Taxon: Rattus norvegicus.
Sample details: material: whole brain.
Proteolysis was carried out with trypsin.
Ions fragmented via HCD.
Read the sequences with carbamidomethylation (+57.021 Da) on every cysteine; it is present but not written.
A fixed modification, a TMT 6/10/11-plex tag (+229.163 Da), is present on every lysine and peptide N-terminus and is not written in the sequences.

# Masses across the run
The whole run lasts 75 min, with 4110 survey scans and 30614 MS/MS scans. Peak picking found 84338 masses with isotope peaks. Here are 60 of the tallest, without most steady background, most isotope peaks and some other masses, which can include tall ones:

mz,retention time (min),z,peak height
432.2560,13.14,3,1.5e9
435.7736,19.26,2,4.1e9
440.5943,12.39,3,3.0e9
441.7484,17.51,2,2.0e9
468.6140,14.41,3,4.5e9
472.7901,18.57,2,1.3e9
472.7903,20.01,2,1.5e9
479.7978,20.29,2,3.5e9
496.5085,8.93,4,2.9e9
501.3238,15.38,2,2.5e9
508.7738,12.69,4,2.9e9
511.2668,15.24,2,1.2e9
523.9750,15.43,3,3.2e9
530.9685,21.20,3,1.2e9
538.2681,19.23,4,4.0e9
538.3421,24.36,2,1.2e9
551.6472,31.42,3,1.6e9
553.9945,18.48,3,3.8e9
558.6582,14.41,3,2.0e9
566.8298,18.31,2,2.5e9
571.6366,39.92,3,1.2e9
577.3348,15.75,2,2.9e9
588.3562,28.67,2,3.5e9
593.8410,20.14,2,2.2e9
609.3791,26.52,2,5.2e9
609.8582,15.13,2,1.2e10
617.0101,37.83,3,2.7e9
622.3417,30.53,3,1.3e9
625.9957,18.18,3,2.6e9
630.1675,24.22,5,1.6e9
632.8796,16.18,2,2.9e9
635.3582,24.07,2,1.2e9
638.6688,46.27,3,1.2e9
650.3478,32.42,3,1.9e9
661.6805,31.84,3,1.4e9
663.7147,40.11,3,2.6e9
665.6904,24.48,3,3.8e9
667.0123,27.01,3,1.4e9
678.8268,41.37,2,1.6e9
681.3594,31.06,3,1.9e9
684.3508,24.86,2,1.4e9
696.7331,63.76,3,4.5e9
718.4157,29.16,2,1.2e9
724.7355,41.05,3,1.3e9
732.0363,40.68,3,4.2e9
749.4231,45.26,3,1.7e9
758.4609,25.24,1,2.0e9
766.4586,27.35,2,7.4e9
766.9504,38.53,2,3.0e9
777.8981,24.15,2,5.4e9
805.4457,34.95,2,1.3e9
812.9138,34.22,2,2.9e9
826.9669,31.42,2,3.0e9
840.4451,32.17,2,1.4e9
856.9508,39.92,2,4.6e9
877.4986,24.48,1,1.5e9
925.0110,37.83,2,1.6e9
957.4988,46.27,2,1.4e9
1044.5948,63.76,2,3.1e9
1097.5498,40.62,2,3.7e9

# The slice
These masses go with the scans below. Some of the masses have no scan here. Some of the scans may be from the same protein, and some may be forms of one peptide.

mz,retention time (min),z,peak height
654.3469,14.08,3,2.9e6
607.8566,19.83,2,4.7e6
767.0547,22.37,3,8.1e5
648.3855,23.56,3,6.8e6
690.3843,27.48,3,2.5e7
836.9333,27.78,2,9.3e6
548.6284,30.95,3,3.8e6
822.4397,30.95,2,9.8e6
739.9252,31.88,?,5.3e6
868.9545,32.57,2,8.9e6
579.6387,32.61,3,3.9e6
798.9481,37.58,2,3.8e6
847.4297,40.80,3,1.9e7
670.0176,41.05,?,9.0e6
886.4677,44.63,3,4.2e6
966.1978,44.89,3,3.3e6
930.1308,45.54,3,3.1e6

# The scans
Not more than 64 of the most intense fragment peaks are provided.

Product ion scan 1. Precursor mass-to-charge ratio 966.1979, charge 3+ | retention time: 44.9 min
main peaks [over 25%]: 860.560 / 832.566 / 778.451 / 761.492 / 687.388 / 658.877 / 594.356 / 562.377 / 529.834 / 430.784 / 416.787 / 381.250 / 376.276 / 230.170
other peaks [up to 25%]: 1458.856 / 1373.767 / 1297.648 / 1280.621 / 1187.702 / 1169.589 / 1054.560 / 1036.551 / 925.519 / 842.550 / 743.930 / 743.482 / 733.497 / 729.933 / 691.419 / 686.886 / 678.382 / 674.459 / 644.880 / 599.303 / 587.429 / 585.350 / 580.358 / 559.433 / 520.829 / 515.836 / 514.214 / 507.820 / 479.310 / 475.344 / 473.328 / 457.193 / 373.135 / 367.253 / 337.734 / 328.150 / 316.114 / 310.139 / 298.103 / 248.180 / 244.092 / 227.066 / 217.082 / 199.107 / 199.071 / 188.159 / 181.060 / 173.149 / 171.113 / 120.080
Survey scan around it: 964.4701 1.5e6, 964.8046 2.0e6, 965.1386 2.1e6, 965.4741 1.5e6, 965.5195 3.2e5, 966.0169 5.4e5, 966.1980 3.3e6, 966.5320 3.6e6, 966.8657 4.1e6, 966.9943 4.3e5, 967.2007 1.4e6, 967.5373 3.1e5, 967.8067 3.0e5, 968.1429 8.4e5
Likeliest peptide: KSSVPTEEGLIQDEFSESVK
Conf.: near certain
Identified fragments: 120.080 is F immonium | 171.113 is internal GL | 199.071 is internal SE-18 | 199.107 is internal PT | 217.082 is internal SE | 230.170 is tag ion | 244.092 is internal QD | 298.103 is internal EEG-18 | 310.139 is internal PTE-18 | 316.114 is internal EEG | 328.150 is internal PTE | 337.734 is b2^2+ | 373.135 is internal QDE | 376.276 is y1 | 381.250 is b3^2+ | 430.784 is b4^2+ | 457.193 is internal PTEE | 475.344 is y2 | 479.310 is b5^2+ | 514.214 is internal PTEEG | 520.829 is b6-18^2+ | 529.834 is b6^2+ | 559.433 is a1 | 562.377 is y3 | 585.350 is b7-18^2+ | 587.429 is b1 | 594.356 is b7^2+ | 658.877 is b8^2+ | 674.459 is b2 | 678.382 is b9-18^2+ | 687.388 is b9^2+ | 691.419 is y4 | 733.497 is a3 | 743.482 is b3-18 | 743.930 is b10^2+ | 761.492 is b3 | 778.451 is y5 | 832.566 is a4 | 842.550 is b4-18 | 860.560 is b4 | 925.519 is y6 | 1036.551 is y7-18 | 1054.560 is y7 | 1169.589 is y8 | 1187.702 is b7 | 1280.621 is y9-17 | 1297.648 is y9 | 1373.767 is b9

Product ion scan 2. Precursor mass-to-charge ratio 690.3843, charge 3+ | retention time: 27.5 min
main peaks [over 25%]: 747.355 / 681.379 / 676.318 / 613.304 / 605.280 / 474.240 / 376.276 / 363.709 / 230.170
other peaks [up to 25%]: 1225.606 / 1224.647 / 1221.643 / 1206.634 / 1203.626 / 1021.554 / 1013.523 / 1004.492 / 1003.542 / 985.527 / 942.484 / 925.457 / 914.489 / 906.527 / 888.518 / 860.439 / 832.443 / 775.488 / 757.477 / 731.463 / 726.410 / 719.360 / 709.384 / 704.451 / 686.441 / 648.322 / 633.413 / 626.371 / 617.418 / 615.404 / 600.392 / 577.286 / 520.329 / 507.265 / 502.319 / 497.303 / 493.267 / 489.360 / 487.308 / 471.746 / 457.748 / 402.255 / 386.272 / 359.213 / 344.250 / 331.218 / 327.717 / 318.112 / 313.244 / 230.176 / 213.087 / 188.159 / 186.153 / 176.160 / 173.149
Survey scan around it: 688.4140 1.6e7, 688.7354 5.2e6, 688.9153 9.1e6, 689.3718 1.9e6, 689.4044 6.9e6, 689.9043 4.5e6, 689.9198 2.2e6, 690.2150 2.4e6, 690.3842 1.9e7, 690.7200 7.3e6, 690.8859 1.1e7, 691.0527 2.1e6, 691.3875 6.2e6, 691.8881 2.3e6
Likeliest peptide: RQPDSEAPDLNQLK
Conf.: near certain
Identified fragments: 230.170 is tag ion | 363.709 is b4^2+ | 376.276 is y1 | 386.272 is b1 | 471.746 is b6^2+ | 489.360 is y2 | 497.303 is b2-17 | 507.265 is b7^2+ | 600.392 is y3-17 | 613.304 is b9^2+ | 617.418 is y3 | 709.384 is b4-17 | 726.410 is b4 | 731.463 is y4 | 914.489 is a6 | 925.457 is b6-17 | 942.484 is b6 | 985.527 is a7 | 1013.523 is b7 | 1225.606 is b9

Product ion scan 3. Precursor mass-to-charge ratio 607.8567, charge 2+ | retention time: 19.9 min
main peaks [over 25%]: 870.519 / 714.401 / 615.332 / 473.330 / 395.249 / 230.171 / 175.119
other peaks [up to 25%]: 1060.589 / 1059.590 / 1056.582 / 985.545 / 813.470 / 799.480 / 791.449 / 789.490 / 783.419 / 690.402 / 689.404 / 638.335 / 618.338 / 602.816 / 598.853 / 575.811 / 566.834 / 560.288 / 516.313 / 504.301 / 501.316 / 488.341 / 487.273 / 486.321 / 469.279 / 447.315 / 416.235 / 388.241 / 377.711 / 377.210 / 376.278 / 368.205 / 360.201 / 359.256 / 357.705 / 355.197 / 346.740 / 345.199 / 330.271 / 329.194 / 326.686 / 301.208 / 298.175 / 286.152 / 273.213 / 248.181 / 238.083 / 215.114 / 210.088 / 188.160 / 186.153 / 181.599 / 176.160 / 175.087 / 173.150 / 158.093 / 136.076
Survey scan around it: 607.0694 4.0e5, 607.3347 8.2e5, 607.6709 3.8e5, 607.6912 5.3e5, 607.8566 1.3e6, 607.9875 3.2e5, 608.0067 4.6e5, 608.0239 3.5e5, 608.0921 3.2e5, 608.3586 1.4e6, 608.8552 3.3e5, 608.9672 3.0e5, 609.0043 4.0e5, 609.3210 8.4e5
Likeliest peptide: DAAQVVVAGR
Conf.: near certain
Identified fragments: 158.093 is y1-17 | 175.119 is y1 | 215.114 is y2-17 | 230.171 is tag ion | 286.152 is y3-17 | 345.199 is b1 | 388.241 is a2 | 416.235 is b2 | 487.273 is b3 | 501.316 is y5 | 598.853 is precursor-18^2+ | 615.332 is b4 | 714.401 is b5 | 799.480 is y8 | 813.470 is b6 | 870.519 is y9

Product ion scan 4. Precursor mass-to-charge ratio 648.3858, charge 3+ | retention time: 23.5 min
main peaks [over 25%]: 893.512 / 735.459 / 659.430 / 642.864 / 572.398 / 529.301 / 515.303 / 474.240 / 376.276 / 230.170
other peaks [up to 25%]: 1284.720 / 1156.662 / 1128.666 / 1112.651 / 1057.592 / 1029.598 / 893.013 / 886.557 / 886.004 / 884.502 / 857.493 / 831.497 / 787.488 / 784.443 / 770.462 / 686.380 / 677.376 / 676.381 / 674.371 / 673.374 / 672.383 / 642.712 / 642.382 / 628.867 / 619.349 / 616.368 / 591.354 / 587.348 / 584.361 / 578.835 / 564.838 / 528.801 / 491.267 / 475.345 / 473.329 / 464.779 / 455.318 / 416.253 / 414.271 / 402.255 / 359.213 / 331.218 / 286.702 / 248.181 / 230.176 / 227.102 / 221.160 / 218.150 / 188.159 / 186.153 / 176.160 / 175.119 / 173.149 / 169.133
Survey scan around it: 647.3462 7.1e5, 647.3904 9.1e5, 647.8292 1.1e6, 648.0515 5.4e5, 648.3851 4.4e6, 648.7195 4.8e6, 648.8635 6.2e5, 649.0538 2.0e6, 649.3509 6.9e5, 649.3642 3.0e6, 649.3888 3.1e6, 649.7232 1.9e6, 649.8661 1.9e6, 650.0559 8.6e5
Likeliest peptide: EDKPEVQSPVK
Conf.: near certain
Identified fragments: 227.102 is internal PE | 230.170 is tag ion | 286.702 is y3^2+ | 331.218 is a1 | 359.213 is b1 | 376.276 is y1 | 416.253 is b3^2+ | 455.318 is internal KP | 464.779 is b4^2+ | 474.240 is b2 | 475.345 is y2 | 529.301 is b5^2+ | 572.398 is y3 | 578.835 is b6^2+ | 584.361 is internal KPE | 642.382 is precursor-18^3+ | 642.712 is precursor-17^3+ | 642.864 is b7^2+ | 659.430 is y4 | 677.376 is b8-18^2+ | 686.380 is b8^2+ | 735.459 is y9^2+ | 770.462 is y5-17 | 784.443 is b10^2+ | 787.488 is y5 | 831.497 is b3 | 886.557 is y6 | 1029.598 is a5 | 1057.592 is b5 | 1112.651 is y8 | 1128.666 is a6 | 1156.662 is b6 | 1284.720 is b7

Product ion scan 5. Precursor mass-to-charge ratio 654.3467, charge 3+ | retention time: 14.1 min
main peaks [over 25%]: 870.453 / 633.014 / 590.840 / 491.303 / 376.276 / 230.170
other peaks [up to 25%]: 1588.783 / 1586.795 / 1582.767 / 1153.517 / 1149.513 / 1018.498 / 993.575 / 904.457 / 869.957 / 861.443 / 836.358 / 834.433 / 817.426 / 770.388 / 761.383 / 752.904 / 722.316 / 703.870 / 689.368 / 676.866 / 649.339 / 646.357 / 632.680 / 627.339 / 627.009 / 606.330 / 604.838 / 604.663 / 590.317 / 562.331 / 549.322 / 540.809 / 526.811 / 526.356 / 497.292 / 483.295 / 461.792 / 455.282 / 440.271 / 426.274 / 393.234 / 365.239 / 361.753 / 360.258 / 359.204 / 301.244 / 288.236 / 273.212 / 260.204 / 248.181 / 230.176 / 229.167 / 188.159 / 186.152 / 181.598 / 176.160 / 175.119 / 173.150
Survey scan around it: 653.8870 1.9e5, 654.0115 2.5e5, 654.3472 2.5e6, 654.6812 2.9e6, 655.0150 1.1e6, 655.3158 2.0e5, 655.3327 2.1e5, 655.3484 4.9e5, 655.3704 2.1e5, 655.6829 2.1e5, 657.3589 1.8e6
Likeliest peptide: YKENSQM[+15.9949]DDK
Conf.: near certain
Identified fragments: 230.170 is tag ion | 365.239 is a1 | 376.276 is y1 | 393.234 is b1 | 440.271 is b3^2+ | 491.303 is y2 | 497.292 is b4^2+ | 540.809 is b5^2+ | 604.838 is b6^2+ | 606.330 is y3 | 633.014 is precursor-64^3+ | 689.368 is y4-64 | 817.426 is y5-64 | 904.457 is y6-64 | 993.575 is b4 | 1018.498 is y7-64

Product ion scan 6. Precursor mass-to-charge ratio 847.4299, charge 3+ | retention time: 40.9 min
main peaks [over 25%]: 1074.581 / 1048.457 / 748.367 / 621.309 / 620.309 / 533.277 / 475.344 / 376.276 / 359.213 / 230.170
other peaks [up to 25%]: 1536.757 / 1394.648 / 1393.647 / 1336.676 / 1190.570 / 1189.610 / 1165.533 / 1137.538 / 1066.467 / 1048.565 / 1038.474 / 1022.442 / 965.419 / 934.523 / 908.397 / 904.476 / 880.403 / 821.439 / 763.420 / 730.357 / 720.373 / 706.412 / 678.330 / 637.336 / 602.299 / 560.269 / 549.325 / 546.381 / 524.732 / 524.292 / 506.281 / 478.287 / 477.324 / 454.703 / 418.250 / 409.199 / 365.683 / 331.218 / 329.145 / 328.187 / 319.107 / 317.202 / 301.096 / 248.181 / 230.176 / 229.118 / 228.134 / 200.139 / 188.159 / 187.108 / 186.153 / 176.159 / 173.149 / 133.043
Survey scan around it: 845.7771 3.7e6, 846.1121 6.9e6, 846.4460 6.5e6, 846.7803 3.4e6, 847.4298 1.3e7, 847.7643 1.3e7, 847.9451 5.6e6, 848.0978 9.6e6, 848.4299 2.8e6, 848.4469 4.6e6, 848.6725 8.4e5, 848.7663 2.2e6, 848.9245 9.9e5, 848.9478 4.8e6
Likeliest peptide: STDSQCGTVIDVNIDCAVK
Conf.: near certain
Identified fragments: 133.043 is C(cam) immonium | 200.139 is internal NI-28 | 228.134 is internal NI | 229.118 is internal ID | 230.170 is tag ion | 301.096 is internal CGT-18 | 317.202 is b1 | 319.107 is internal CGT | 328.187 is internal VID | 329.145 is internal DVN | 376.276 is y1 | 418.250 is b2 | 475.344 is y2 | 533.277 is b3 | 546.381 is y3 | 602.299 is b4-18 | 620.309 is b4 | 706.412 is y4 | 720.373 is a5 | 730.357 is b5-18 | 748.367 is b5 | 821.439 is y5 | 880.403 is a6 | 908.397 is b6 | 934.523 is y6 | 965.419 is b7 | 1038.474 is a8 | 1048.457 is b8-18 | 1048.565 is y7 | 1066.467 is b8 | 1137.538 is a9 | 1165.533 is b9 | 1393.647 is b11 | 1394.648 is b11 iso1

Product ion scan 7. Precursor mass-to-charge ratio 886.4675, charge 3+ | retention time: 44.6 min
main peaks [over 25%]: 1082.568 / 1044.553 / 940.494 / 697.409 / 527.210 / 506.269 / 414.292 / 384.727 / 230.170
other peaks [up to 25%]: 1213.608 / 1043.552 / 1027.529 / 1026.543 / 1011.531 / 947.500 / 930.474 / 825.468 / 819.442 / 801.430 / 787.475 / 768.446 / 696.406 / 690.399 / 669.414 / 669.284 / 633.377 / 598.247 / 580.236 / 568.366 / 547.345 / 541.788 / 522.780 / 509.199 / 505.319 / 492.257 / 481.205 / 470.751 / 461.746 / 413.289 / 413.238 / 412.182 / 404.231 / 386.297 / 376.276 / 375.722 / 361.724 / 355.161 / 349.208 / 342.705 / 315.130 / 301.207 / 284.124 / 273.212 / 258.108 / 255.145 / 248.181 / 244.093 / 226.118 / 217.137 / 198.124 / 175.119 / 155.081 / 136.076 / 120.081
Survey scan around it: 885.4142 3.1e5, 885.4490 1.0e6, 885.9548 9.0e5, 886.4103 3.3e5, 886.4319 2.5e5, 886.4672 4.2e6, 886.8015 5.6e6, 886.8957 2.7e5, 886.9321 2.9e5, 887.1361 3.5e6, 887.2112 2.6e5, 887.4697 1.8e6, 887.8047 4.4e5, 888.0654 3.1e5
Likeliest peptide: AIPGEAGDAAMLSSLPQEGQEK
Conf.: near certain
Identified fragments: 155.081 is internal PG | 198.124 is internal PQ-28 | 226.118 is internal PQ | 230.170 is tag ion | 244.093 is internal AGD | 258.108 is internal QE | 273.212 is a1 | 284.124 is internal PGE | 301.207 is b1 | 315.130 is internal QEG | 355.161 is internal PQE | 376.276 is y1 | 386.297 is a2 | 412.182 is internal PQEG | 414.292 is b2 | 505.319 is y2 | 522.780 is y7^2+ | 527.210 is internal PGEAGD | 568.366 is b4 | 633.377 is y3 | 669.284 is internal PQEGQE | 669.414 is a5 | 690.399 is y4 | 697.409 is b5 | 768.446 is b6 | 801.430 is y5-18 | 819.442 is y5 | 825.468 is b7 | 930.474 is y6-17 | 940.494 is b8 | 947.500 is y6 | 1011.531 is b9 | 1026.543 is y7-18 | 1027.529 is y7-17 | 1044.553 is y7 | 1082.568 is b10 | 1213.608 is b11

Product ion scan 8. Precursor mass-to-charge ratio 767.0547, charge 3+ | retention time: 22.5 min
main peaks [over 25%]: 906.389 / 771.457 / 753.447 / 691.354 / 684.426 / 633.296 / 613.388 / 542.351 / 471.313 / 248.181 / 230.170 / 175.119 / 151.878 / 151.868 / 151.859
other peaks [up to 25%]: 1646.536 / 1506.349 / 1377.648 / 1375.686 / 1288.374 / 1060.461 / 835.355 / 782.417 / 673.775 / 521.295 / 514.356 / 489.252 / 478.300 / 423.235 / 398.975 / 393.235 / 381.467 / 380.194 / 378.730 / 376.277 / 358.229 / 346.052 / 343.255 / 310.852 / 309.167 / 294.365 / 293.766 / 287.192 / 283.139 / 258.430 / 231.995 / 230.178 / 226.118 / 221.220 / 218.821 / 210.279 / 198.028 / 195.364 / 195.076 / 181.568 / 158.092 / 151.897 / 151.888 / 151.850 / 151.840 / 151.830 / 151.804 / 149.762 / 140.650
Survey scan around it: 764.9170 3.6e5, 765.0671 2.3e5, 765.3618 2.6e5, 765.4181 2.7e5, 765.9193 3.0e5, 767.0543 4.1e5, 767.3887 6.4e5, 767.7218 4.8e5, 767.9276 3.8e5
Likeliest peptide: IQAAASPPANATAASDTNAGDR
Conf.: very likely
Identified fragments: 158.092 is y1-17 | 175.119 is y1 | 230.170 is tag ion | 283.139 is internal PAN | 343.255 is b1 | 380.194 is internal PPAN | 471.313 is b2 | 514.356 is a3 | 542.351 is b3 | 613.388 is b4 | 633.296 is y6 | 684.426 is b5 | 753.447 is b6-18 | 771.457 is b6 | 835.355 is y8 | 906.389 is y9 | 1060.461 is y11-18

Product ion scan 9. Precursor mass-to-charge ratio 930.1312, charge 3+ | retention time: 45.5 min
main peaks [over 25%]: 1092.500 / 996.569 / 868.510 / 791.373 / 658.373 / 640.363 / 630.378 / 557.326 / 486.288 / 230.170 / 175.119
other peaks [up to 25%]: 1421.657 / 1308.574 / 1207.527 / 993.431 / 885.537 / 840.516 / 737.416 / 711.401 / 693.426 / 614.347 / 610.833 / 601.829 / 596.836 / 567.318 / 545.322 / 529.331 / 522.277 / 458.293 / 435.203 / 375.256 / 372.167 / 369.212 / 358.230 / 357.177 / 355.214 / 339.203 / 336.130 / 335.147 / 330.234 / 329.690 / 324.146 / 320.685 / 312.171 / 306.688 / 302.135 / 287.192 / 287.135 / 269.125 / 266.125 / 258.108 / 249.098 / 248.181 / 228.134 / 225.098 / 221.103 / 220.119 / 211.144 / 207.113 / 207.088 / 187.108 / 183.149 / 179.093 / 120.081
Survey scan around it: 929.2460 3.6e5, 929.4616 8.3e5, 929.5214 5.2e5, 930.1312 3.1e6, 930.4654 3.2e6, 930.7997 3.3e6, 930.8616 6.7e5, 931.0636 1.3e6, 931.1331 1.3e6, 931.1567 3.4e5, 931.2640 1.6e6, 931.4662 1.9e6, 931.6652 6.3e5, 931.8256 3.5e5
Likeliest peptide: GAQATPIQHSFLTDVSDVQEMER
Conf.: near certain
Identified fragments: 120.081 is F immonium | 175.119 is y1 | 183.149 is internal PI-28 | 187.108 is internal VS | 207.088 is internal HS-18 | 211.144 is internal PI | 225.098 is internal HS | 228.134 is internal VQ | 230.170 is tag ion | 258.108 is internal QE | 266.125 is internal QH | 287.135 is y2-17 | 287.192 is b1 | 302.135 is internal DVS | 330.234 is a2 | 339.203 is internal PIQ | 357.177 is internal VQE | 358.230 is b2 | 372.167 is internal HSF | 435.203 is y3 | 458.293 is a3 | 486.288 is b3 | 529.331 is a4 | 557.326 is b4 | 567.318 is b9^2+ | 601.829 is b10-18^2+ | 610.833 is b10^2+ | 630.378 is a5 | 640.363 is b5-18 | 658.373 is b5 | 737.416 is b6-18 | 791.373 is y6 | 840.516 is a7 | 868.510 is b7 | 993.431 is y8 | 996.569 is b8 | 1092.500 is y9 | 1207.527 is y10 | 1308.574 is y11 | 1421.657 is y12

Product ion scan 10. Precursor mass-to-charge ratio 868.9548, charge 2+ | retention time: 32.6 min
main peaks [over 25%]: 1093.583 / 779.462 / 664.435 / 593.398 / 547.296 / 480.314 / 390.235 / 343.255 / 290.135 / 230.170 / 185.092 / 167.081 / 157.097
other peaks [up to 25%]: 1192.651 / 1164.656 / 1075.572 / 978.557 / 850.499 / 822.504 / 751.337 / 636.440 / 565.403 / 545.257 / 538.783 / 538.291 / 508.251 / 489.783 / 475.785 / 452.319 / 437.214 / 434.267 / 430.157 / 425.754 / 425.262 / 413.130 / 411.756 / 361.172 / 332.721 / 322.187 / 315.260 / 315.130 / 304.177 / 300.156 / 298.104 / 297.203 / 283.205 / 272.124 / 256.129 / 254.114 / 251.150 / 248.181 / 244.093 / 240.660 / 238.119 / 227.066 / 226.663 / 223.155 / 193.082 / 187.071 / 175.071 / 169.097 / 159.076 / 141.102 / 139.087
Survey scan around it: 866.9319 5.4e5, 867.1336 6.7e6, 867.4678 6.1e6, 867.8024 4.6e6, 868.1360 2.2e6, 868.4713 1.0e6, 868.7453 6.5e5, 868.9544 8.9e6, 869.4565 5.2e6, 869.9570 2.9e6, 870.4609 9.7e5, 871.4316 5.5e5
Likeliest peptide: LHLADAQDVPSAPSS
Conf.: near certain
Identified fragments: 141.102 is internal AP-28 | 157.097 is internal PS-28 | 159.076 is internal SA | 167.081 is internal PS-18 | 169.097 is internal AP | 175.071 is y2-18 | 185.092 is internal PS | 187.071 is internal AD | 193.082 is y2 | 223.155 is internal HL-28 | 230.170 is tag ion | 238.119 is internal PSA-18 | 244.093 is internal QD | 251.150 is internal HL | 256.129 is internal PSA | 272.124 is y3-18 | 290.135 is y3 | 300.156 is internal LAD | 315.130 is internal DAQ | 315.260 is a1 | 322.187 is internal HLA | 343.255 is b1 | 361.172 is y4 | 430.157 is internal DAQD | 437.214 is internal HLAD | 452.319 is a2 | 480.314 is b2 | 489.783 is b7^2+ | 538.291 is b8-18^2+ | 538.783 is b8-17^2+ | 545.257 is y6 | 547.296 is b8^2+ | 565.403 is a3 | 593.398 is b3 | 636.440 is a4 | 664.435 is b4 | 779.462 is b5 | 822.504 is a6 | 850.499 is b6 | 978.557 is b7 | 1075.572 is b8-18 | 1093.583 is b8 | 1164.656 is a9 | 1192.651 is b9

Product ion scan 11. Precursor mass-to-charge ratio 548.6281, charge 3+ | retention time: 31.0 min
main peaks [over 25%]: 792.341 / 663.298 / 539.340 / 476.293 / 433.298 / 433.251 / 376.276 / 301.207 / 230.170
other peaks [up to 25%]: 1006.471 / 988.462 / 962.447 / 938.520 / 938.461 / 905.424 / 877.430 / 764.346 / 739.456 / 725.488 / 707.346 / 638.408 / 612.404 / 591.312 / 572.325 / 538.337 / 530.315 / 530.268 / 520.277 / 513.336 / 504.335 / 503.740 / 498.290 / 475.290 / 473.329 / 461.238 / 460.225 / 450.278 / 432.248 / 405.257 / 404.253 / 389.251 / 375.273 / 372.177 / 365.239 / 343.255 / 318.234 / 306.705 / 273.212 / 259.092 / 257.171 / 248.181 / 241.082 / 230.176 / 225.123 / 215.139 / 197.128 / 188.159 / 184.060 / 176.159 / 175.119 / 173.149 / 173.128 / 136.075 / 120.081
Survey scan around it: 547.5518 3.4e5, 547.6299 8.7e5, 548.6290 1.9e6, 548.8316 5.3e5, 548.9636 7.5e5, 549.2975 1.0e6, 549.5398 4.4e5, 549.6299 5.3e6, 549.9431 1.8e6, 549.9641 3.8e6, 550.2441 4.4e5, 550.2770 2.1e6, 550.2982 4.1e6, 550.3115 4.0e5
Likeliest peptide: ACSDELTVYK
Conf.: near certain
Identified fragments: 136.075 is Y immonium | 197.128 is internal LT-18 | 215.139 is internal LT | 230.170 is tag ion | 273.212 is a1 | 301.207 is b1 | 376.276 is y1 | 461.238 is b2 | 520.277 is a3 | 539.340 is y2 | 638.408 is y3 | 663.298 is b4 | 739.456 is y4 | 764.346 is a5 | 792.341 is b5 | 877.430 is a6 | 905.424 is b6 | 988.462 is b7-18 | 1006.471 is b7

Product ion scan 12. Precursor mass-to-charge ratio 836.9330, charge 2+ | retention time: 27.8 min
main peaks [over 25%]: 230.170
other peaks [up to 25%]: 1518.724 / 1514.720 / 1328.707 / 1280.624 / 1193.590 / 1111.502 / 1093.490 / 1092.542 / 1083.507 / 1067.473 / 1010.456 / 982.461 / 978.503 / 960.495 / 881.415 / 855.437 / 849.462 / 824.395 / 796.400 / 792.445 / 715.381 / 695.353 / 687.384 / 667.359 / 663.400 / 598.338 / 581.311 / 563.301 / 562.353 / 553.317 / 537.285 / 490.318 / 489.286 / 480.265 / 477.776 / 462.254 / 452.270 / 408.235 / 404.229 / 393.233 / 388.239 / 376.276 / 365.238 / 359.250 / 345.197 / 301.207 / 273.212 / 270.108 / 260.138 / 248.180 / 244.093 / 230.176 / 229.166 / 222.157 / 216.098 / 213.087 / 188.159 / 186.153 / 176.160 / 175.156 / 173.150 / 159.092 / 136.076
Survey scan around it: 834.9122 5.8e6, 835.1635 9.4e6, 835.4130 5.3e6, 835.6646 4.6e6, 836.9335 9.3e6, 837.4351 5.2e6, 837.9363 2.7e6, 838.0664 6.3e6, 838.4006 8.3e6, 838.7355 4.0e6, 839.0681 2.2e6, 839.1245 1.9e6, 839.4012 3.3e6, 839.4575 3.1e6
Likeliest peptide: YSTNEGETWK
Conf.: near certain
Identified fragments: 136.076 is Y immonium | 159.092 is W immonium | 216.098 is internal TN | 230.170 is tag ion | 244.093 is internal NE | 359.250 is y1-17 | 365.238 is a1 | 376.276 is y1 | 393.233 is b1 | 452.270 is a2 | 462.254 is b2-18 | 480.265 is b2 | 553.317 is a3 | 562.353 is y2 | 563.301 is b3-18 | 581.311 is b3 | 663.400 is y3 | 667.359 is a4 | 695.353 is b4 | 792.445 is y4 | 796.400 is a5 | 824.395 is b5 | 849.462 is y5 | 881.415 is b6 | 960.495 is y6-18 | 978.503 is y6 | 982.461 is a7 | 1010.456 is b7 | 1083.507 is a8 | 1092.542 is y7 | 1093.490 is b8-18 | 1111.502 is b8 | 1193.590 is y8 | 1280.624 is y9

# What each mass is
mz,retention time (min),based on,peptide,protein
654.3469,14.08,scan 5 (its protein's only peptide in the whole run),YKENSQM[+15.9949]DDK,Vps35 (rests on one peptide)
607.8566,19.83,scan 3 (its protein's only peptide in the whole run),DAAQVVVAGR,Wdr24 (rests on one peptide)
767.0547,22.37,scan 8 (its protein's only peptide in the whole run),IQAAASPPANATAASDTNAGDR,Gsk3b (rests on one peptide)
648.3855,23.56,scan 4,EDKPEVQSPVK,Ube2o
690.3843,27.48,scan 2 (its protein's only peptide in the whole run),RQPDSEAPDLNQLK,KIAA1671 homolog (A0A8I6AS67) (rests on one peptide)
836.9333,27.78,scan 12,YSTNEGETWK,Sorl1
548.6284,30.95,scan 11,ACSDELTVYK,Sorl1
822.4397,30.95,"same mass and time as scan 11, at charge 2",ACSDELTVYK,Sorl1
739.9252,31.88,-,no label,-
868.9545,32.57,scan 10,LHLADAQDVPSAPSS,Ccdc28a
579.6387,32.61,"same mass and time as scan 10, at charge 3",LHLADAQDVPSAPSS,Ccdc28a
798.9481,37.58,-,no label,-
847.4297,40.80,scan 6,STDSQCGTVIDVNIDCAVK,Ube2o
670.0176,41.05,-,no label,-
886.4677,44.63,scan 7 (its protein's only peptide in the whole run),AIPGEAGDAAMLSSLPQEGQEK,Rmdn3 (rests on one peptide)
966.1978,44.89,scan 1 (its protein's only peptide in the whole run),KSSVPTEEGLIQDEFSESVK,Lnpep (rests on one peptide)
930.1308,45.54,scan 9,GAQATPIQHSFLTDVSDVQEMER,Ccdc28a

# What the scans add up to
- Scans 4 and 6: 2 peptides of (E3-independent) E2 ubiquitin-conjugating enzyme (Ube2o, A0A8I6A0W6). These scans cover residues 156-174 and 889-899 of its 1291 residues.
- Scans 9 and 10: 2 peptides of Coiled-coil domain containing 28A (Ccdc28a, Q498D0). These scans cover residues 68-90 and 170-184 of its 184 residues.
- Scans 11 and 12: 2 peptides of Sortilin-related receptor (Sorl1, P0DSP1). These scans cover residues 563-572 and 1548-1557 of its 2215 residues.